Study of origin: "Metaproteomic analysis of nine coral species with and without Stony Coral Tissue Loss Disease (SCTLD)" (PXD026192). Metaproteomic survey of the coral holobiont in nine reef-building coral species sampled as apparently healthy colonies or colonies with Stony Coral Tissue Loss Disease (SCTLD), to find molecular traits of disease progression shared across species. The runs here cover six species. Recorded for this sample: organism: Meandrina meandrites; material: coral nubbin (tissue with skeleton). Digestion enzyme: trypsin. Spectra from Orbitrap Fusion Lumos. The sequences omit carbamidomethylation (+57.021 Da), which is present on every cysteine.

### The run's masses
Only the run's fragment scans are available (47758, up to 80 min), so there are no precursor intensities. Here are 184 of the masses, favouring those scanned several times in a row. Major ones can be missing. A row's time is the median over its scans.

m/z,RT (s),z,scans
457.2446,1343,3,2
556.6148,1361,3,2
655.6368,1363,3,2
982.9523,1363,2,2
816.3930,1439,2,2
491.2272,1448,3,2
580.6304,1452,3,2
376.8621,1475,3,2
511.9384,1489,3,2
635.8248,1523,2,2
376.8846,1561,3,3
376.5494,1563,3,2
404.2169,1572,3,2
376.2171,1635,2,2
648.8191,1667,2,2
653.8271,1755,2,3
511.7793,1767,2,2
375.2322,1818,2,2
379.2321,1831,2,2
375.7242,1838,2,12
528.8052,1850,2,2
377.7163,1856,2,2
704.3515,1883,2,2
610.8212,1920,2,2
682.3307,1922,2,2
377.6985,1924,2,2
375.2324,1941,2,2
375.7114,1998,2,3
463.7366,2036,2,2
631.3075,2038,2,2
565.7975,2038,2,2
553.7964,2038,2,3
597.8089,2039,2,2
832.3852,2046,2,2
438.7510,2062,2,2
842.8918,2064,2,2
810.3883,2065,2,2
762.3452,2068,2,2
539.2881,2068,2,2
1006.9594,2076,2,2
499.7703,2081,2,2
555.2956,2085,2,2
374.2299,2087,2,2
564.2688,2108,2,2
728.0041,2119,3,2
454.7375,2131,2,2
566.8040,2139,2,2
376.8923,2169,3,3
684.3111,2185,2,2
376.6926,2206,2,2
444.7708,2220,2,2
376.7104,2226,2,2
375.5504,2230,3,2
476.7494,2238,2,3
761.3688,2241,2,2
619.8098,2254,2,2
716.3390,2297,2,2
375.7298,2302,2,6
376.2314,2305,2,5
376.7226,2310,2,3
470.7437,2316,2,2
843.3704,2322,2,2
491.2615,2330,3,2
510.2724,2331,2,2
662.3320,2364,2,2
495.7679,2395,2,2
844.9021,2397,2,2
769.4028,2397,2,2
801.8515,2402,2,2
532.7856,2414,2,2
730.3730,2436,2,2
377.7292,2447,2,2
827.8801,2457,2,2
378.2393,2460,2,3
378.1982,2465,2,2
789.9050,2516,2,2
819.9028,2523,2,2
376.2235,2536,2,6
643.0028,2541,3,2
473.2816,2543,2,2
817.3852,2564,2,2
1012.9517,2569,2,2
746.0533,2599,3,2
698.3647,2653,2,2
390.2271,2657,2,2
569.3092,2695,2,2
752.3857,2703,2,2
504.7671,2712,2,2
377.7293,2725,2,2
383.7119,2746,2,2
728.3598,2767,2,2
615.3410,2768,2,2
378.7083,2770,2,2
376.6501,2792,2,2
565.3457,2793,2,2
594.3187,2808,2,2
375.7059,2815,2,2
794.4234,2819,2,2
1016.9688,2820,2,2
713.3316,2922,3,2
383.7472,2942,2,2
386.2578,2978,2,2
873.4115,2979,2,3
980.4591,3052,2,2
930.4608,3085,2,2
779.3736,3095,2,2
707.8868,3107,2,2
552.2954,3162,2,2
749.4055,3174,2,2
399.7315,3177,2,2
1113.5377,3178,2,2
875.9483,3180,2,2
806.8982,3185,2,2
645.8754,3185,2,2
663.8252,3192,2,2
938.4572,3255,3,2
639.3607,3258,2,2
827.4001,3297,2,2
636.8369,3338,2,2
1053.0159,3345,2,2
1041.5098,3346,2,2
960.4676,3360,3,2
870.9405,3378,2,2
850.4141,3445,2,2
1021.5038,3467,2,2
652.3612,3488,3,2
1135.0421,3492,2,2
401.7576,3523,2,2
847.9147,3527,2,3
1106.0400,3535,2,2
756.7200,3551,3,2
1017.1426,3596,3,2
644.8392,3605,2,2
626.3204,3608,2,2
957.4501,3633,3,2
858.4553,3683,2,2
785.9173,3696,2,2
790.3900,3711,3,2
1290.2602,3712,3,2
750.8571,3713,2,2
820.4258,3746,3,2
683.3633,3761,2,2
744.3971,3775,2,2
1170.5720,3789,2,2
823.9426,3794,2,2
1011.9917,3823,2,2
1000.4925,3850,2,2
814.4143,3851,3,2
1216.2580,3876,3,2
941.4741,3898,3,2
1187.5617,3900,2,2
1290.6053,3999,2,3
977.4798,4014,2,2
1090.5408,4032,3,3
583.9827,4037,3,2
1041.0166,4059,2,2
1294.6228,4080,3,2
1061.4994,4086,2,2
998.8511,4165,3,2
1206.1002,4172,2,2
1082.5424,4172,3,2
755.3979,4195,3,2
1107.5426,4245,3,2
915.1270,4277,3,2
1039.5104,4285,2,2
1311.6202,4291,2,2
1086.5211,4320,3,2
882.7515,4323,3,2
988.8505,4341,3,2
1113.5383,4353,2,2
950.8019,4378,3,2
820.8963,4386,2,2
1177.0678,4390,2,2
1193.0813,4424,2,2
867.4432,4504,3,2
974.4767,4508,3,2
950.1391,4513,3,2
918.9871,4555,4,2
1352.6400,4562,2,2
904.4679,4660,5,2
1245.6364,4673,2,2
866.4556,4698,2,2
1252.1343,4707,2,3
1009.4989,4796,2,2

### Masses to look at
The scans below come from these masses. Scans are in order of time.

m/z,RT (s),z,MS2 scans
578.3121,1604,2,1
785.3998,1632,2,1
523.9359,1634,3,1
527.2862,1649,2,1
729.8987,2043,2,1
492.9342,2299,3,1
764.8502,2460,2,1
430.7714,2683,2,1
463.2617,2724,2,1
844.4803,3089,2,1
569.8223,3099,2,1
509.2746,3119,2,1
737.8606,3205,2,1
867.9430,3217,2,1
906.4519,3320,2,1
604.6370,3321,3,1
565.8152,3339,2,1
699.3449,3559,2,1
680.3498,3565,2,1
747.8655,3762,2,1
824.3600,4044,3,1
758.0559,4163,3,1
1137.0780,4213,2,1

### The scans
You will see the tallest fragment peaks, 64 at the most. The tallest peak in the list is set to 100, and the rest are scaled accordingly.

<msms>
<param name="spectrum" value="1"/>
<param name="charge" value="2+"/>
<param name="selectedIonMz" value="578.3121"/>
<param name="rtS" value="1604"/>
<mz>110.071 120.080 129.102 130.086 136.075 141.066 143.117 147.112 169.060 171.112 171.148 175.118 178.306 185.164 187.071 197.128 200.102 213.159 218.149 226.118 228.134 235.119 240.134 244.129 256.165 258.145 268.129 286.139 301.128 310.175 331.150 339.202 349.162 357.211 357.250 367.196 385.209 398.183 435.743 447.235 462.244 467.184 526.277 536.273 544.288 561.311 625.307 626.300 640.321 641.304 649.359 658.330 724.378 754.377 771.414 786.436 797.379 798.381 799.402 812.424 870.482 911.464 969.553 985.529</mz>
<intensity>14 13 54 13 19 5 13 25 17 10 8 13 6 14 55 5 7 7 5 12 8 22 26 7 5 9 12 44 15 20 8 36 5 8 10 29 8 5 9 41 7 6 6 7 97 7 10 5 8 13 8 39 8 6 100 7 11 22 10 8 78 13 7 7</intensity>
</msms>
Sequence: unassigned

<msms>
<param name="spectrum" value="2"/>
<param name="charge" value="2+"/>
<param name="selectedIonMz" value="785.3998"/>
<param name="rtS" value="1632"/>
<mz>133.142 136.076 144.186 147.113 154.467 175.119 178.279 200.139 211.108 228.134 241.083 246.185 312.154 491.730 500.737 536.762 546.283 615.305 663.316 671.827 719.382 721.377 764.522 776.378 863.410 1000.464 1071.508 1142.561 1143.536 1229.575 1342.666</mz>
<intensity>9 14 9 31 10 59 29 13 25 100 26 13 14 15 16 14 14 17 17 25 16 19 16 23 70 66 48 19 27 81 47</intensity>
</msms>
Sequence: VQISAAHSTEEID(me)R
Confidence in the match: 0.60
Alternative assignments: VQISAAHSTEE(me)IDR [0.25]; something else [0.15]
These differ only in where the modification sits.
Fragment ions under the best match:
175.12  y1
200.14  a2
211.11  b2-NH3
228.13  b2
491.73  y8-H2O^2+
500.74  y8^2+
546.28  y4
663.32  y12-NH3^2+
671.83  y12^2+
776.38  y6
863.41  y7
1000.46  y8
1071.51  y9
1229.58  y11
1342.67  y12

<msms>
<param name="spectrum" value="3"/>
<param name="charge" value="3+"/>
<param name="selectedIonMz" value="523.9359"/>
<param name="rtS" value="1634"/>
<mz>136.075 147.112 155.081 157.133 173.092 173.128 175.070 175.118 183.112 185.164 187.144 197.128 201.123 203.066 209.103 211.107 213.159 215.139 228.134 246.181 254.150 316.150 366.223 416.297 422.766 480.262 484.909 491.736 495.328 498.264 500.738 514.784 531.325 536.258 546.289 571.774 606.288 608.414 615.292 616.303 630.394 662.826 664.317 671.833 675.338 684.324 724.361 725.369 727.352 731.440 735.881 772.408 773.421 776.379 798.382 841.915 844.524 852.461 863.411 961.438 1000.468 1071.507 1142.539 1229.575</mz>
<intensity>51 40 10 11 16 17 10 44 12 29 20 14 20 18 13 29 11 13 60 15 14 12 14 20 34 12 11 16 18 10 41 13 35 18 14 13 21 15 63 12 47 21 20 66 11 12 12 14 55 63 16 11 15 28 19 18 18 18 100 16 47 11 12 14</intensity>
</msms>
Sequence: no reliable match

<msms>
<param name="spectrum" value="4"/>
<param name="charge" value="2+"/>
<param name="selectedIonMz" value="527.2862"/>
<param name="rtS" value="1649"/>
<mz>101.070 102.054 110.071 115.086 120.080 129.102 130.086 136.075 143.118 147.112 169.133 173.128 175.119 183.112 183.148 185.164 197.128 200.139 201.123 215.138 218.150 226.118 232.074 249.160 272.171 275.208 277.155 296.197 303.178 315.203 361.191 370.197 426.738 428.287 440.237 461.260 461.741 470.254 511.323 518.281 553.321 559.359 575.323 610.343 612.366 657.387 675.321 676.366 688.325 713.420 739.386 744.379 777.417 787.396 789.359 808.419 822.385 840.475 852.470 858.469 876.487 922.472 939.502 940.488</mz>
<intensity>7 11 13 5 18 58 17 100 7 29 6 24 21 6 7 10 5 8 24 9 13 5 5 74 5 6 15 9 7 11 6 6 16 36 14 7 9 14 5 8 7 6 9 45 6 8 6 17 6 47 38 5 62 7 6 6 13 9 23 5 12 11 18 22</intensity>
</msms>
Sequence: LYTTM(ox)PIAK
Confidence in the match: 0.99
Fragment ions:
129.10  y1-H2O
130.09  y1-NH3
136.08  immonium Y
147.11  y1
200.14  y2-H2O
201.12  y2-NH3
218.15  y2
249.16  a2
277.16  b2
428.29  y4
461.74  y8-H2O^2+
511.32  y5-CH4SO
518.28  precursor-H2O^2+
575.32  y5
676.37  y6
713.42  y7-CH4SO
777.42  y7
876.49  y8-CH4SO
922.47  y8-H2O
940.49  y8

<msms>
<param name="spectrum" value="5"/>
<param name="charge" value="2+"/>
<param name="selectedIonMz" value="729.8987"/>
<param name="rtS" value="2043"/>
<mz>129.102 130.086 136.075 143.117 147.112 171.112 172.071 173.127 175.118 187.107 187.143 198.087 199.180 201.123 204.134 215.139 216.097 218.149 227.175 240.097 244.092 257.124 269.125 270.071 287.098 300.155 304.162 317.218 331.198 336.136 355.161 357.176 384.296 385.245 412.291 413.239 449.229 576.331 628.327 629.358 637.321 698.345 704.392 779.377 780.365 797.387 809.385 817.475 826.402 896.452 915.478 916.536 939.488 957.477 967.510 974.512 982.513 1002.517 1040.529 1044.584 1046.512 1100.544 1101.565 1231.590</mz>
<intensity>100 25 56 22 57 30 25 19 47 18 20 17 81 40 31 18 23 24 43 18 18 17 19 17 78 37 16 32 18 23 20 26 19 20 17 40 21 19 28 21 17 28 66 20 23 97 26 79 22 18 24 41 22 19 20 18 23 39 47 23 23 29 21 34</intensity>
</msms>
Sequence: ASQQQVLGAATSVAK
Confidence in the match: 0.99
Fragment ions:
129.10  y1-H2O
130.09  y1-NH3
147.11  y1
201.12  y2-NH3
218.15  y2
269.13  b3-H2O
317.22  y3
576.33  y6
629.36  y7-H2O
704.39  y8
817.48  y9
916.54  y10

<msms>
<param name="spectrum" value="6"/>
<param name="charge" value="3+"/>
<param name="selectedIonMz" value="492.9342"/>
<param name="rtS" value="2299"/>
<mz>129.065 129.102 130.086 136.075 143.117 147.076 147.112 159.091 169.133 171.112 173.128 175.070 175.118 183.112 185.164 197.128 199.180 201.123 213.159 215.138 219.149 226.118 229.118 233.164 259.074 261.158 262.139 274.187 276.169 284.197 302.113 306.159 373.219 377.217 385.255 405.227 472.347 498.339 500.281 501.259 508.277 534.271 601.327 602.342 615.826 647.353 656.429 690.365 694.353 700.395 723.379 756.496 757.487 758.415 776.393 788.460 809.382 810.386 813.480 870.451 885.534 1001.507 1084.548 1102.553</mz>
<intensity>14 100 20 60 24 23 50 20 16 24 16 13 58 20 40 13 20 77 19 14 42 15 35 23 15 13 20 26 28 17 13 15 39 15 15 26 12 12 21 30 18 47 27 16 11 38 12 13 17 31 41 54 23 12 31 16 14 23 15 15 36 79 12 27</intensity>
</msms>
Sequence: VFKTPQELEVMR
Confidence in the match: 0.99
Fragment ions:
175.12  y1
219.15  a2
306.16  y2
377.22  int. FKT
405.23  y3
501.26  y8^2+
534.27  y4
615.83  y10^2+
647.35  y5
776.39  y6
1001.51  y8
1084.55  y9-H2O
1102.55  y9

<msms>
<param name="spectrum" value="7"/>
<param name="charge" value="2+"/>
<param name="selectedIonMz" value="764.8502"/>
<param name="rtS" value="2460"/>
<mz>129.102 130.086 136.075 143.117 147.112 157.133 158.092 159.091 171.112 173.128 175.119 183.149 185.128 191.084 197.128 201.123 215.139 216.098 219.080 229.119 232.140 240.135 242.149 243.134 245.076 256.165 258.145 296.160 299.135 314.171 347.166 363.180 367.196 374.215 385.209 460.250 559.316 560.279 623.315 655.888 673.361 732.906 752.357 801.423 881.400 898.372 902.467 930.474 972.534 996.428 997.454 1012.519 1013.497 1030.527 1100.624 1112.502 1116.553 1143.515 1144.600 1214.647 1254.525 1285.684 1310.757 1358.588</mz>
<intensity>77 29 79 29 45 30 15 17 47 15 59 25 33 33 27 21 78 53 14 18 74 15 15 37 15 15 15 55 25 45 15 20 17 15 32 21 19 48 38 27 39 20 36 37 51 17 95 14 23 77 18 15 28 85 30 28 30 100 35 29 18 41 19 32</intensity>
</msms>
Sequence: VASQFDEEYLDGR
Confidence in the match: 0.99
Fragment ions:
136.08  immonium Y
143.12  a2
158.09  y1-NH3
171.11  b2
175.12  y1
232.14  y2
240.14  b3-H2O
258.15  b3
347.17  y3
460.25  y4
623.32  y5
752.36  y6
881.40  y7
996.43  y8
1254.53  y10-NH3
1358.59  y11

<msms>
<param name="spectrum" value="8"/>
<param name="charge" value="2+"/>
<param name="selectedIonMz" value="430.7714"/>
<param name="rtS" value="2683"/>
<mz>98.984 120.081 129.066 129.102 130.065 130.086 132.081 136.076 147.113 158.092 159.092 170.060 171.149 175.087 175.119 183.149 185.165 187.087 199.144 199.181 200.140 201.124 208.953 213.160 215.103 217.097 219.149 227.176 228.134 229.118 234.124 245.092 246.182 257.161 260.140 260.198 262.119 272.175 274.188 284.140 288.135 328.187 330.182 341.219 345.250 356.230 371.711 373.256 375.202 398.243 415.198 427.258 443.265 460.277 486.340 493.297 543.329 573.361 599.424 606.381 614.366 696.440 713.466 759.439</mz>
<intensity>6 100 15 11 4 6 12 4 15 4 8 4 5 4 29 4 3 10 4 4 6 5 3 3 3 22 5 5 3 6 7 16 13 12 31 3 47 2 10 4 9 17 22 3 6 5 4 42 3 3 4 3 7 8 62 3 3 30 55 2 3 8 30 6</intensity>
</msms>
Sequence: FNILVVR
Confidence in the match: 0.98
Fragment ions:
120.08  immonium F
158.09  y1-NH3
171.15  int. VV-CO
175.12  y1
185.17  int. LV-CO
199.14  int. VV
199.18  int. IL-CO
200.14  int. NI-CO
213.16  int. LV
227.18  int. IL
228.13  int. NI
234.12  a2
245.09  b2-NH3
257.16  y2-NH3
262.12  b2
274.19  y2
341.22  int. NIL
356.23  y3-NH3
373.26  y3
375.20  b3
486.34  y4
599.42  y5
696.44  y6-NH3
713.47  y6

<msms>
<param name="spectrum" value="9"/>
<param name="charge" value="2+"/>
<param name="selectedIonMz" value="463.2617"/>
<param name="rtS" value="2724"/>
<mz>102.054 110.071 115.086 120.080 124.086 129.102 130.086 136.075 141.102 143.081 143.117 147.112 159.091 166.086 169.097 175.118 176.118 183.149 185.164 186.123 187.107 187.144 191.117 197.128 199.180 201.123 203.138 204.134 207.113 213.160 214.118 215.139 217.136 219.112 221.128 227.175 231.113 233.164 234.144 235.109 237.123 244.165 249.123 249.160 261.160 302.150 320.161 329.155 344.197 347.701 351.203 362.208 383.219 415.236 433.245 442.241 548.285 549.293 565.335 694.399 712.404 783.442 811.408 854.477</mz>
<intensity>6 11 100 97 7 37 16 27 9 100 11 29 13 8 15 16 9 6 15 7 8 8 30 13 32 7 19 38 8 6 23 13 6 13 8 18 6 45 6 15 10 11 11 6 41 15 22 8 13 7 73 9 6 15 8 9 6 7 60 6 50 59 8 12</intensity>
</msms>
Sequence: AAAFTLFGK
Confidence in the match: 0.99
Fragment ions:
115.09  a2
120.08  immonium F
129.10  y1-H2O
130.09  y1-NH3
143.08  b2
147.11  y1
186.12  a3
187.11  y2-NH3
187.14  int. TL-CO
191.12  int. AF-CO
197.13  int. TL-H2O
204.13  y2
214.12  b3
215.14  int. TL
219.11  int. AF
221.13  int. FT-CO
231.11  int. FT-H2O
233.16  int. LF-CO
249.12  int. FT
261.16  int. LF
302.15  int. AFT-H2O
320.16  int. AFT
344.20  int. FTL-H2O
347.70  y6-H2O^2+
351.20  y3
362.21  int. FTL
383.22  y7-H2O^2+
433.25  int. AFTL
565.34  y5
694.40  y6-H2O
712.40  y6
783.44  y7
854.48  y8

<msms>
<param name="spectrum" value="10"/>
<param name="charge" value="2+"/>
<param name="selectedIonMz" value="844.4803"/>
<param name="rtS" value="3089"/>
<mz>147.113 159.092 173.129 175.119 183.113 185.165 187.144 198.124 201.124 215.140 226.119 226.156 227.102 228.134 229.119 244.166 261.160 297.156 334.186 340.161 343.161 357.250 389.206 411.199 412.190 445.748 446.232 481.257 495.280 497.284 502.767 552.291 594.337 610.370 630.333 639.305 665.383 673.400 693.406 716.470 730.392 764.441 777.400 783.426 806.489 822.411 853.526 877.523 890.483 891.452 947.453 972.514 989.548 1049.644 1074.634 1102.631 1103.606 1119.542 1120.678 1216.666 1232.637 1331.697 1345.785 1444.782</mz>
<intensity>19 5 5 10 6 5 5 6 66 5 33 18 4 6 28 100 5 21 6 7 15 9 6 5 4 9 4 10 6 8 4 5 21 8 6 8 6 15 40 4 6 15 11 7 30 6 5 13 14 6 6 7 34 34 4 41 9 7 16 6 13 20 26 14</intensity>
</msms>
Sequence: DINPQAPVHFLVIPK
Confidence in the match: 0.99
Fragment ions:
147.11  y1
198.12  int. PQ-CO
201.12  a2
226.12  int. PQ
226.16  y2-H2O
228.13  int. IN
229.12  b2
244.17  y2
261.16  int. FL
297.16  int. PQA
334.19  int. PVH
340.16  int. NPQ
343.16  b3
357.25  y3
411.20  int. NPQA
481.26  int. PVHF
497.28  int. VHFL
594.34  int. PVHFL
630.33  int. PQAPVH
639.31  b6
673.40  y12^2+
693.41  int. PVHFLV
716.47  y6
853.53  y7
1049.64  y9
1119.54  b10
1120.68  y10
1232.64  b11
1331.70  b12
1345.79  y12
1444.78  b13

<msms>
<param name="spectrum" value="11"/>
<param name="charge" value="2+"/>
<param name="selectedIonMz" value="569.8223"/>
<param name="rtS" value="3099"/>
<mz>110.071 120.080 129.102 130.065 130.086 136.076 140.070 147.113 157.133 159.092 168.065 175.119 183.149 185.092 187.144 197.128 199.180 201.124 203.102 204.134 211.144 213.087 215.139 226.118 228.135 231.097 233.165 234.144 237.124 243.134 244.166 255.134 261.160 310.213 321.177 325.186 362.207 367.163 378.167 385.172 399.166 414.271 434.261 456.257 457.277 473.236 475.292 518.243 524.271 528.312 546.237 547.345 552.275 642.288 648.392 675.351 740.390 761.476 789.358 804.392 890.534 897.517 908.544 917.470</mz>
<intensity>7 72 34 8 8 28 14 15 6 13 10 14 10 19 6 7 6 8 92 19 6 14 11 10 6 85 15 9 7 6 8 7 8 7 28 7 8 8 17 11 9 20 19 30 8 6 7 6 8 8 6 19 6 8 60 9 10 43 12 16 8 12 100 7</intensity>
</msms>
Sequence: TEFLTLLSSK
Confidence in the match: 0.99
Fragment ions:
120.08  immonium F
129.10  y1-H2O
130.09  y1-NH3
147.11  y1
187.14  int. LT-CO
197.13  int. LT-H2O
201.12  int. LS
203.10  a2
213.09  b2-H2O
215.14  int. LT
231.10  b2
233.17  int. FL-CO
234.14  y2
261.16  int. FL
321.18  y3
362.21  int. FLT
378.17  b3
434.26  y4
473.24  b4-H2O
475.29  int. FLTL
547.35  y5
648.39  y6
761.48  y7
890.53  y8-H2O
908.54  y8

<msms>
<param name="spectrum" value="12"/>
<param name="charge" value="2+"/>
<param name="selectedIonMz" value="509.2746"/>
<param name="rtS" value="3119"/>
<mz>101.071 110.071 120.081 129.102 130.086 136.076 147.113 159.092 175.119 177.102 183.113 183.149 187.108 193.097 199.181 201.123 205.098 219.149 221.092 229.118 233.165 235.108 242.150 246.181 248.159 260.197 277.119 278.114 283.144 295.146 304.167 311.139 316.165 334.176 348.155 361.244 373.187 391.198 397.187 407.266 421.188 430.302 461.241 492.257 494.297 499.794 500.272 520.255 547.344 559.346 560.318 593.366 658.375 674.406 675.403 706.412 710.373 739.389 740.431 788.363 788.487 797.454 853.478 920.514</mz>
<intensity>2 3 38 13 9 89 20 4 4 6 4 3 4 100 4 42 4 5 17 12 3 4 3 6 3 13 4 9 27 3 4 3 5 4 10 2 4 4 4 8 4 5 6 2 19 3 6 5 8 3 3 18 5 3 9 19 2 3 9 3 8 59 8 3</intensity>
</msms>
Sequence: GYGFVSFIK
Confidence in the match: 0.99
Fragment ions:
120.08  immonium F
129.10  y1-H2O
130.09  y1-NH3
136.08  immonium Y
147.11  y1
177.10  int. GF-CO
187.11  int. VS
193.10  a2
205.10  int. GF
221.09  b2
235.11  int. SF
260.20  y2
278.11  b3
304.17  int. GFV
316.17  int. FVS-H2O
334.18  int. FVS
391.20  int. GFVS
407.27  y3
494.30  y4
500.27  precursor-H2O^2+
593.37  y5
740.43  y6
797.45  y7

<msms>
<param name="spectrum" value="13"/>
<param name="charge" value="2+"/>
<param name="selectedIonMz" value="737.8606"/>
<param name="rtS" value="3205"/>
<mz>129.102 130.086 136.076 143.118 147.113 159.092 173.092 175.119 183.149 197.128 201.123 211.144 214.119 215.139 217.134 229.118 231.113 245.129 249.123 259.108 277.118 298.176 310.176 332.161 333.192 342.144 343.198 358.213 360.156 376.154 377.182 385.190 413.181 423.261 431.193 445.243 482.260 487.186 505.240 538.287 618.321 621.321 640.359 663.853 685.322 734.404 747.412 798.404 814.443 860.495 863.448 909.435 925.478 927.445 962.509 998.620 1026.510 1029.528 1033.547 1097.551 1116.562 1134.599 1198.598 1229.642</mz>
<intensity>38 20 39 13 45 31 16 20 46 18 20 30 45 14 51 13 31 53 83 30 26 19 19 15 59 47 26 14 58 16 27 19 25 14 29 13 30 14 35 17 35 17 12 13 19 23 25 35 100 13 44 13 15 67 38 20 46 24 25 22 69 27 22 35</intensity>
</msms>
Sequence: EFTAVELM(ox)DLYK
Confidence in the match: 0.99
Fragment ions:
129.10  y1-H2O
130.09  y1-NH3
136.08  immonium Y
147.11  y1
249.12  a2
259.11  b2-H2O
277.12  b2
310.18  y2
360.16  b3-H2O
376.15  int. LM(ox)D
423.26  y3
431.19  b4-H2O
538.29  y4
621.32  y5-CH4SO
685.32  y5
734.40  y6-CH4SO
798.40  y6
863.45  y7-CH4SO
909.44  y7-H2O
927.45  y7
1026.51  y8
1097.55  y9
1134.60  y10-CH4SO
1198.60  y10

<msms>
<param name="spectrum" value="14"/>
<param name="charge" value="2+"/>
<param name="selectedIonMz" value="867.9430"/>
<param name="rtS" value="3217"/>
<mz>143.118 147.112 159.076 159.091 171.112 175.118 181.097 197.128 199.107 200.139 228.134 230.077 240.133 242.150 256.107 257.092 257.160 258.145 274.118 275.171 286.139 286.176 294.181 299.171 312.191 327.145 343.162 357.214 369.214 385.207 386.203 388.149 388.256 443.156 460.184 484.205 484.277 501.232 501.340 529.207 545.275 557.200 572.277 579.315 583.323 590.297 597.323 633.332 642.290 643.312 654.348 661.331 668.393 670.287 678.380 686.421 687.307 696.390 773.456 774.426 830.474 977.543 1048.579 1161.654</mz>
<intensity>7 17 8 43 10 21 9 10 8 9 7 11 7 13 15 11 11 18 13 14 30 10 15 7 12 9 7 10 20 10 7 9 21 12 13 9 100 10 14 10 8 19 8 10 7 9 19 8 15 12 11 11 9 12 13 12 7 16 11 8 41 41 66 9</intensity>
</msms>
Sequence: WSADNIAFGSGGALLQK
Confidence in the match: 0.99
Fragment ions:
147.11  y1
159.08  int. SA
159.09  immonium W
200.14  int. NI-CO
228.13  int. NI
230.08  int. DN
242.15  int. LQ
256.11  b2-H2O
257.16  y2-H2O
258.15  y2-NH3
274.12  b2
275.17  y2
299.17  int. NIA
327.15  b3-H2O
343.16  int. DNI
388.15  int. SADN
388.26  y3
460.18  b4
501.34  y4
557.20  b5-NH3
670.29  b6-NH3
686.42  y7
687.31  b6
773.46  y8
830.47  y9
977.54  y10
1048.58  y11
1161.65  y12

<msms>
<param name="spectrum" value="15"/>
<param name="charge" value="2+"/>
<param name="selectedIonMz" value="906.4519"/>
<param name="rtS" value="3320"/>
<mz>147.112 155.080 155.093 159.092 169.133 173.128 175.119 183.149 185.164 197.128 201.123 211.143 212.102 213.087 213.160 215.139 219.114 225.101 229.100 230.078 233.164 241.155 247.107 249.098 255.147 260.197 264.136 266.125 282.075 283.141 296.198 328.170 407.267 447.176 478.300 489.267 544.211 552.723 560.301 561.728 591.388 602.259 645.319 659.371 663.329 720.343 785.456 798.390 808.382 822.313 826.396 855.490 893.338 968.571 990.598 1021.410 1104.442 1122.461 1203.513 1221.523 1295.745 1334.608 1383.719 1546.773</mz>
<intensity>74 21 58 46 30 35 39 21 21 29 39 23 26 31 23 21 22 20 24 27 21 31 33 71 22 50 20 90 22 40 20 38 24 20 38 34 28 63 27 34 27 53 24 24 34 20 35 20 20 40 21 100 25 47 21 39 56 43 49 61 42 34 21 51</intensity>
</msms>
Sequence: HQYDYDAQTVIAFLK
Confidence in the match: 0.99
Fragment ions:
147.11  y1
173.13  int. TV-CO
185.16  int. VI-CO
201.12  int. TV
213.16  int. VI
219.11  int. AF
249.10  b2-NH3
260.20  y2
266.13  b2
407.27  y3
447.18  b7^2+
478.30  y4
544.21  b4
552.72  b9-H2O^2+
561.73  b9^2+
591.39  y5
602.26  b10-H2O^2+
822.31  b6
893.34  b7
990.60  y9
1021.41  b8
1104.44  b9-H2O
1122.46  b9
1203.51  b10-H2O
1221.52  b10
1334.61  b11
1383.72  y12
1546.77  y13

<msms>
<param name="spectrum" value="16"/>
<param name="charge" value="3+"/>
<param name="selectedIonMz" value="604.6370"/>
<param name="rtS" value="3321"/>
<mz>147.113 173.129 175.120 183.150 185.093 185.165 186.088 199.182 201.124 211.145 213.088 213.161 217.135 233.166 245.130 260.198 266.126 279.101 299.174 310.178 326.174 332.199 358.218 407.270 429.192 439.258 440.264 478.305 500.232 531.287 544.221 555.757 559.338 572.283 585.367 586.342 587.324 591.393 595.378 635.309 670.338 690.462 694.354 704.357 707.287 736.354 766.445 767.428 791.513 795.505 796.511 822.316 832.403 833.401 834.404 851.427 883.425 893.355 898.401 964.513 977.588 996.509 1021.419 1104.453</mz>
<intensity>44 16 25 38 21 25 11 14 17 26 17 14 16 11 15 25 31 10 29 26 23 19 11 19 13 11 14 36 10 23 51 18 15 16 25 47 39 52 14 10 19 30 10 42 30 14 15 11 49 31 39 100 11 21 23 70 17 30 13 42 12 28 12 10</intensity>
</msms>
Same neutral mass as scan 15, at another charge and at about the same time. The peaks in common include that scan's b6, b7, b8, y1, y2, y3, y4 and y5.
Sequence: HQYDYDAQTVIAFLK
Confidence in the match: 0.99
Fragment ions:
147.11  y1
260.20  y2
266.13  b2
332.20  int. IAF
407.27  y3
429.19  b3
478.31  y4
544.22  b4
591.39  y5
690.46  y6
707.29  b5
791.51  y7
822.32  b6
833.40  b14^2+
893.36  b7
1021.42  b8
1104.45  b9-H2O
Likely also present: FPLFGGWQTR [z=2] - y1 175.12, b2 245.13, b3 358.22, y6 704.36, y7 851.43, y8 964.51

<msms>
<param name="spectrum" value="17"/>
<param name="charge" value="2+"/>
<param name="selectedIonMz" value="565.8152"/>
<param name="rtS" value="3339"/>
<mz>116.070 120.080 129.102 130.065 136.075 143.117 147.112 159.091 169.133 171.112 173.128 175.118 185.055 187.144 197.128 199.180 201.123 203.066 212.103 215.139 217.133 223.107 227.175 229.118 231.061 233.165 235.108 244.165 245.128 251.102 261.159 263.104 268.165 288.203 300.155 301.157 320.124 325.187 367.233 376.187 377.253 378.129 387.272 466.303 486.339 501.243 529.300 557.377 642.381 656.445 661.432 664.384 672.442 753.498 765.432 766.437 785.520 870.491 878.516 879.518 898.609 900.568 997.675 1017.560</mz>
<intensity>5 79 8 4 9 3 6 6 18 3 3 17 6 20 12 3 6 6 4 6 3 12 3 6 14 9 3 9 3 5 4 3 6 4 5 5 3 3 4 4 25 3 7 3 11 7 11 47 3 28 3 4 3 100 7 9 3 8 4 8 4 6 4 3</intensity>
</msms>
Sequence: DDFPIGVVLR
Confidence in the match: 0.99
Fragment ions:
120.08  immonium F
143.12  int. IG-CO
171.11  int. IG
175.12  y1
203.07  a2
217.13  int. FP-CO
231.06  b2
235.11  int. DF-CO
245.13  int. FP
263.10  int. DF
268.17  int. PIG
288.20  y2
367.23  int. PIGV
377.25  y7^2+
378.13  b3
387.27  y3
466.30  int. PIGVV
486.34  y4
656.45  y6
753.50  y7
900.57  y8

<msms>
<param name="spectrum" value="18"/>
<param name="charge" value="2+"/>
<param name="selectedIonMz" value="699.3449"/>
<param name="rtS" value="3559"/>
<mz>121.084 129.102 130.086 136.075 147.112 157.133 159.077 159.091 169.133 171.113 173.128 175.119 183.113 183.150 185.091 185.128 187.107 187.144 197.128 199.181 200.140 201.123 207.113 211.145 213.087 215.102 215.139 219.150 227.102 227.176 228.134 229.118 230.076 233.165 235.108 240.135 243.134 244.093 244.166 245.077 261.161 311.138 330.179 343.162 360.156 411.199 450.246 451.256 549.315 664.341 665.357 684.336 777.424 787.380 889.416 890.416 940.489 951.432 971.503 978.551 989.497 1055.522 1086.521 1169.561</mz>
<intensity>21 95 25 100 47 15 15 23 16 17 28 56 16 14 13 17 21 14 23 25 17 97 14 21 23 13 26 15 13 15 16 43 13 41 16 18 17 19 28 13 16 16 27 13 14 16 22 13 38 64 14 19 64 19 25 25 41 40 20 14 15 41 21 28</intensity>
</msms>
Sequence: DLNDYLDVQFR
Confidence in the match: 0.90
Fragment ions:
136.08  immonium Y
175.12  y1
201.12  a2
229.12  b2
343.16  b3
450.25  y3
549.32  y4
664.34  y5
777.42  y6
940.49  y7
1055.52  y8
1169.56  y9

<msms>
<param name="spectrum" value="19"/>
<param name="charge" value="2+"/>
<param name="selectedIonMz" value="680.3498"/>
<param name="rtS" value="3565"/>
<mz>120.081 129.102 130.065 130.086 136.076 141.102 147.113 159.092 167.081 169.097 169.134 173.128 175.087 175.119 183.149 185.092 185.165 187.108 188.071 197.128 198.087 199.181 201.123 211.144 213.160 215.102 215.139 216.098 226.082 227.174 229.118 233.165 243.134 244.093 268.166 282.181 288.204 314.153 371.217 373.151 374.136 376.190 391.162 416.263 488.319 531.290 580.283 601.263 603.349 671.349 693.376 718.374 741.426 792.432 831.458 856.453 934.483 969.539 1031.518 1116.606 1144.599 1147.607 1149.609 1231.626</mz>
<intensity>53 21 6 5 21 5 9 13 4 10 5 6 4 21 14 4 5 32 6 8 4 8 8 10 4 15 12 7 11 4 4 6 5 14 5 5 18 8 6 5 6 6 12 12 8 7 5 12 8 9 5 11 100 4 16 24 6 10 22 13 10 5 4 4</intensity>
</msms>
Sequence: QN(deam)FLDPLDQLR
Confidence in the match: 0.90
Alternative assignments: Q(deam)NFLDPLDQLR [0.10]
These differ only in where the modification sits.
Fragment ions under the best match:
120.08  immonium F
175.12  y1
183.15  int. PL-CO
201.12  int. LD-CO
211.14  int. PL
216.10  a2
226.08  b2-H2O
229.12  int. LD
244.09  b2
288.20  y2
371.22  y6^2+
373.15  b3-H2O
374.14  b3-NH3
376.19  int. N(deam)FL
391.16  b3
416.26  y3
531.29  y4
601.26  b5-H2O
671.35  precursor-H2O^2+
741.43  y6
856.45  y7
969.54  y8
1116.61  y9
1231.63  y10

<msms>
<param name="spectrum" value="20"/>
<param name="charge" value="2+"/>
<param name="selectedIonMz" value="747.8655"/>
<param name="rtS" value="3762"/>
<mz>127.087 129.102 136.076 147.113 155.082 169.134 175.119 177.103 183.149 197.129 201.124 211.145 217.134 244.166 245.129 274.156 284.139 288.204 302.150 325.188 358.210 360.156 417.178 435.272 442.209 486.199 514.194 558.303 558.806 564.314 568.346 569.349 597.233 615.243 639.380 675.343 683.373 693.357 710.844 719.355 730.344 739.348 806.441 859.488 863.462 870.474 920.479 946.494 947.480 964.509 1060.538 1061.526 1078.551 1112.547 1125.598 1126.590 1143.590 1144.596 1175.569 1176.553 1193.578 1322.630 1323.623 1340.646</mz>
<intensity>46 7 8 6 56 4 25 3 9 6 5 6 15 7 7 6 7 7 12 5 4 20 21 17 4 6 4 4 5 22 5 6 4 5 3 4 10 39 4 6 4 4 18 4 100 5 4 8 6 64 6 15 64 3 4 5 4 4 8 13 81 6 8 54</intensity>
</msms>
Sequence: no confident match

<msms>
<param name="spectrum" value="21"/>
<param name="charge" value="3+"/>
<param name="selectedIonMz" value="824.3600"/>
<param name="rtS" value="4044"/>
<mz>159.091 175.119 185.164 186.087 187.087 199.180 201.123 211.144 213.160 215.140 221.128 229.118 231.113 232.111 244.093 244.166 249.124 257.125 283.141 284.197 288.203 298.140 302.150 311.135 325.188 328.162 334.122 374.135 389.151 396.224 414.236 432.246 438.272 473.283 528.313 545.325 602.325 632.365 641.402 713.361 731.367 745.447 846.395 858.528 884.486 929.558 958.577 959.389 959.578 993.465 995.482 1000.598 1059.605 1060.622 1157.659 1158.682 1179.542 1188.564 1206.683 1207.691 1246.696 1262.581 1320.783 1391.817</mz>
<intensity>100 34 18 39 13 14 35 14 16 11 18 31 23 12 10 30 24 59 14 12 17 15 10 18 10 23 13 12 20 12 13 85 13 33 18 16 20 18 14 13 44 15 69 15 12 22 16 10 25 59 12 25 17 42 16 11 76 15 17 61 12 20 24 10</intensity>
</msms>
Sequence: VECVGDDIAWM(ox)WFDEEGQLR
Confidence in the match: 0.99
Fragment ions:
159.09  immonium W
175.12  y1
201.12  a2
229.12  b2
288.20  y2
389.15  b3
473.28  y4
602.33  y5
713.36  y6-H2O
731.37  y6
846.40  y7
993.47  y8
1179.54  y9
1262.58  y10-CH4SO

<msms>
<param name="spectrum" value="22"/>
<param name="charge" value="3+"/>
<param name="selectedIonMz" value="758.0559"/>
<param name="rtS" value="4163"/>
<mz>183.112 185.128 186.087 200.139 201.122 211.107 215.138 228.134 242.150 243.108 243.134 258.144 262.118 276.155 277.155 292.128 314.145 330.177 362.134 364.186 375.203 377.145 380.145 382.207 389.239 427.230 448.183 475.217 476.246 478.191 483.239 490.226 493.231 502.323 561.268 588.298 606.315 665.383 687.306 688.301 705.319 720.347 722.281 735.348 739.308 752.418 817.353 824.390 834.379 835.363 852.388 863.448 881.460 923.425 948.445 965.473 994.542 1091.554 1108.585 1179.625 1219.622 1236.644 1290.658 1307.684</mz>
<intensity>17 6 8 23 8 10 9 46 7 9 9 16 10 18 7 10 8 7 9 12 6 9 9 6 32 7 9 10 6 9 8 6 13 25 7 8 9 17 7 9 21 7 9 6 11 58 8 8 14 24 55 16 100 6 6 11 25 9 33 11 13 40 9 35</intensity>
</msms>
Sequence: INFDASGFIAGANIESYLLEK
Confidence in the match: 0.99
Fragment ions:
185.13  int. IA
186.09  int. AN
200.14  a2
211.11  b2-NH3
215.14  int. IE-CO
228.13  b2
242.15  int. IAG
243.11  int. GAN
243.13  int. IE
258.14  y2-H2O
262.12  int. NF
276.16  y2
277.16  int. YL
292.13  int. SGF
314.15  int. AGAN
362.13  int. ESY-H2O
364.19  int. SYL
375.20  b3
377.15  int. NFD
380.15  int. ESY
389.24  y3
448.18  int. NFDA
490.23  b4
493.23  int. IESY
502.32  y4
561.27  b5
665.38  y5
687.31  b7-H2O
705.32  b7
752.42  y6
824.39  a8
834.38  b8-H2O
835.36  b8-NH3
852.39  b8
863.45  y7-H2O
881.46  y7
948.45  b9-NH3
965.47  b9
994.54  y8
1091.55  y9-NH3
1108.59  y9
1179.63  y10
1219.62  y11-NH3
1236.64  y11
1290.66  y12-NH3
1307.68  y12

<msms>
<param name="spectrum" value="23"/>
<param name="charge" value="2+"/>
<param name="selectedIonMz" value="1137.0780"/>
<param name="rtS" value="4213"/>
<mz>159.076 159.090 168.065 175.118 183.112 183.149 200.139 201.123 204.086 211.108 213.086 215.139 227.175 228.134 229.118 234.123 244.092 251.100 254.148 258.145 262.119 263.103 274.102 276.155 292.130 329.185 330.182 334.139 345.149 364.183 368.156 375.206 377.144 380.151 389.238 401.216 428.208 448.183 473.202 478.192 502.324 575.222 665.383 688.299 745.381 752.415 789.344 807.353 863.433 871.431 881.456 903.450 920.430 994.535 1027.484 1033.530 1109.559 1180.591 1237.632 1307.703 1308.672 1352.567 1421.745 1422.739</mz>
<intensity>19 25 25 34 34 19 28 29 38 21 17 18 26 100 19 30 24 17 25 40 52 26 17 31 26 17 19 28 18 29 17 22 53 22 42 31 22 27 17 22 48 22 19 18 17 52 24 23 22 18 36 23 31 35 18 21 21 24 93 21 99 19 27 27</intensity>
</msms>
Compared with scan 22, the neutral mass is about 1.00 Da heavier. The peaks in common include that scan's b3, y2, y3, y4, y5, y6, y7 and y8. Shifted by that mass: that scan's y9 to 1109.56, y11 to 1237.63, y12 to 1308.67.
Sequence: INFDASGFIAGAN(deam)IESYLLEK
Confidence in the match: 0.99
Fragment ions:
159.08  int. AS
200.14  a2
201.12  int. N(deam)I-CO
211.11  b2-NH3
227.18  int. LL
228.13  b2
229.12  int. N(deam)I
234.12  int. NF-CO
244.09  int. GAN(deam)
251.10  int. SY
258.15  y2-H2O
262.12  int. NF
263.10  int. FD
274.10  int. DAS
276.16  y2
292.13  int. SGF
334.14  int. FDA
364.18  int. SYL
375.21  b3
377.14  int. NFD
389.24  y3
448.18  int. NFDA
473.20  b4-NH3
502.32  y4
665.38  y5
688.30  b7-NH3
752.42  y6
881.46  y7
994.54  y8
1109.56  y9
1180.59  y10
1237.63  y11
1308.67  y12
1421.75  y13
1422.74  y13 13C

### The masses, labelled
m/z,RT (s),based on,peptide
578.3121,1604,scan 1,unassigned
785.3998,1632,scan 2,VQISAAHSTEEID(me)R (site uncertain)
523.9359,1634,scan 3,unassigned
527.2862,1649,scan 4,LYTTM(ox)PIAK
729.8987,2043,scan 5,ASQQQVLGAATSVAK
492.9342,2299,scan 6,VFKTPQELEVMR
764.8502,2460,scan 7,VASQFDEEYLDGR
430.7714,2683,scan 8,FNILVVR
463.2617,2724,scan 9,AAAFTLFGK
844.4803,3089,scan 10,DINPQAPVHFLVIPK
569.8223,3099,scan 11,TEFLTLLSSK
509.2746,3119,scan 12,GYGFVSFIK
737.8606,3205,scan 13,EFTAVELM(ox)DLYK
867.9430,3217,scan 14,WSADNIAFGSGGALLQK
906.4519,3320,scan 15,HQYDYDAQTVIAFLK
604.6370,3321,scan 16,HQYDYDAQTVIAFLK
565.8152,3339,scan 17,DDFPIGVVLR
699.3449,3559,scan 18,DLNDYLDVQFR
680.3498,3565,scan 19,QN(deam)FLDPLDQLR (site uncertain)
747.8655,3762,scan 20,unassigned
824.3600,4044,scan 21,VECVGDDIAWM(ox)WFDEEGQLR
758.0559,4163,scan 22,INFDASGFIAGANIESYLLEK
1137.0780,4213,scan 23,INFDASGFIAGAN(deam)IESYLLEK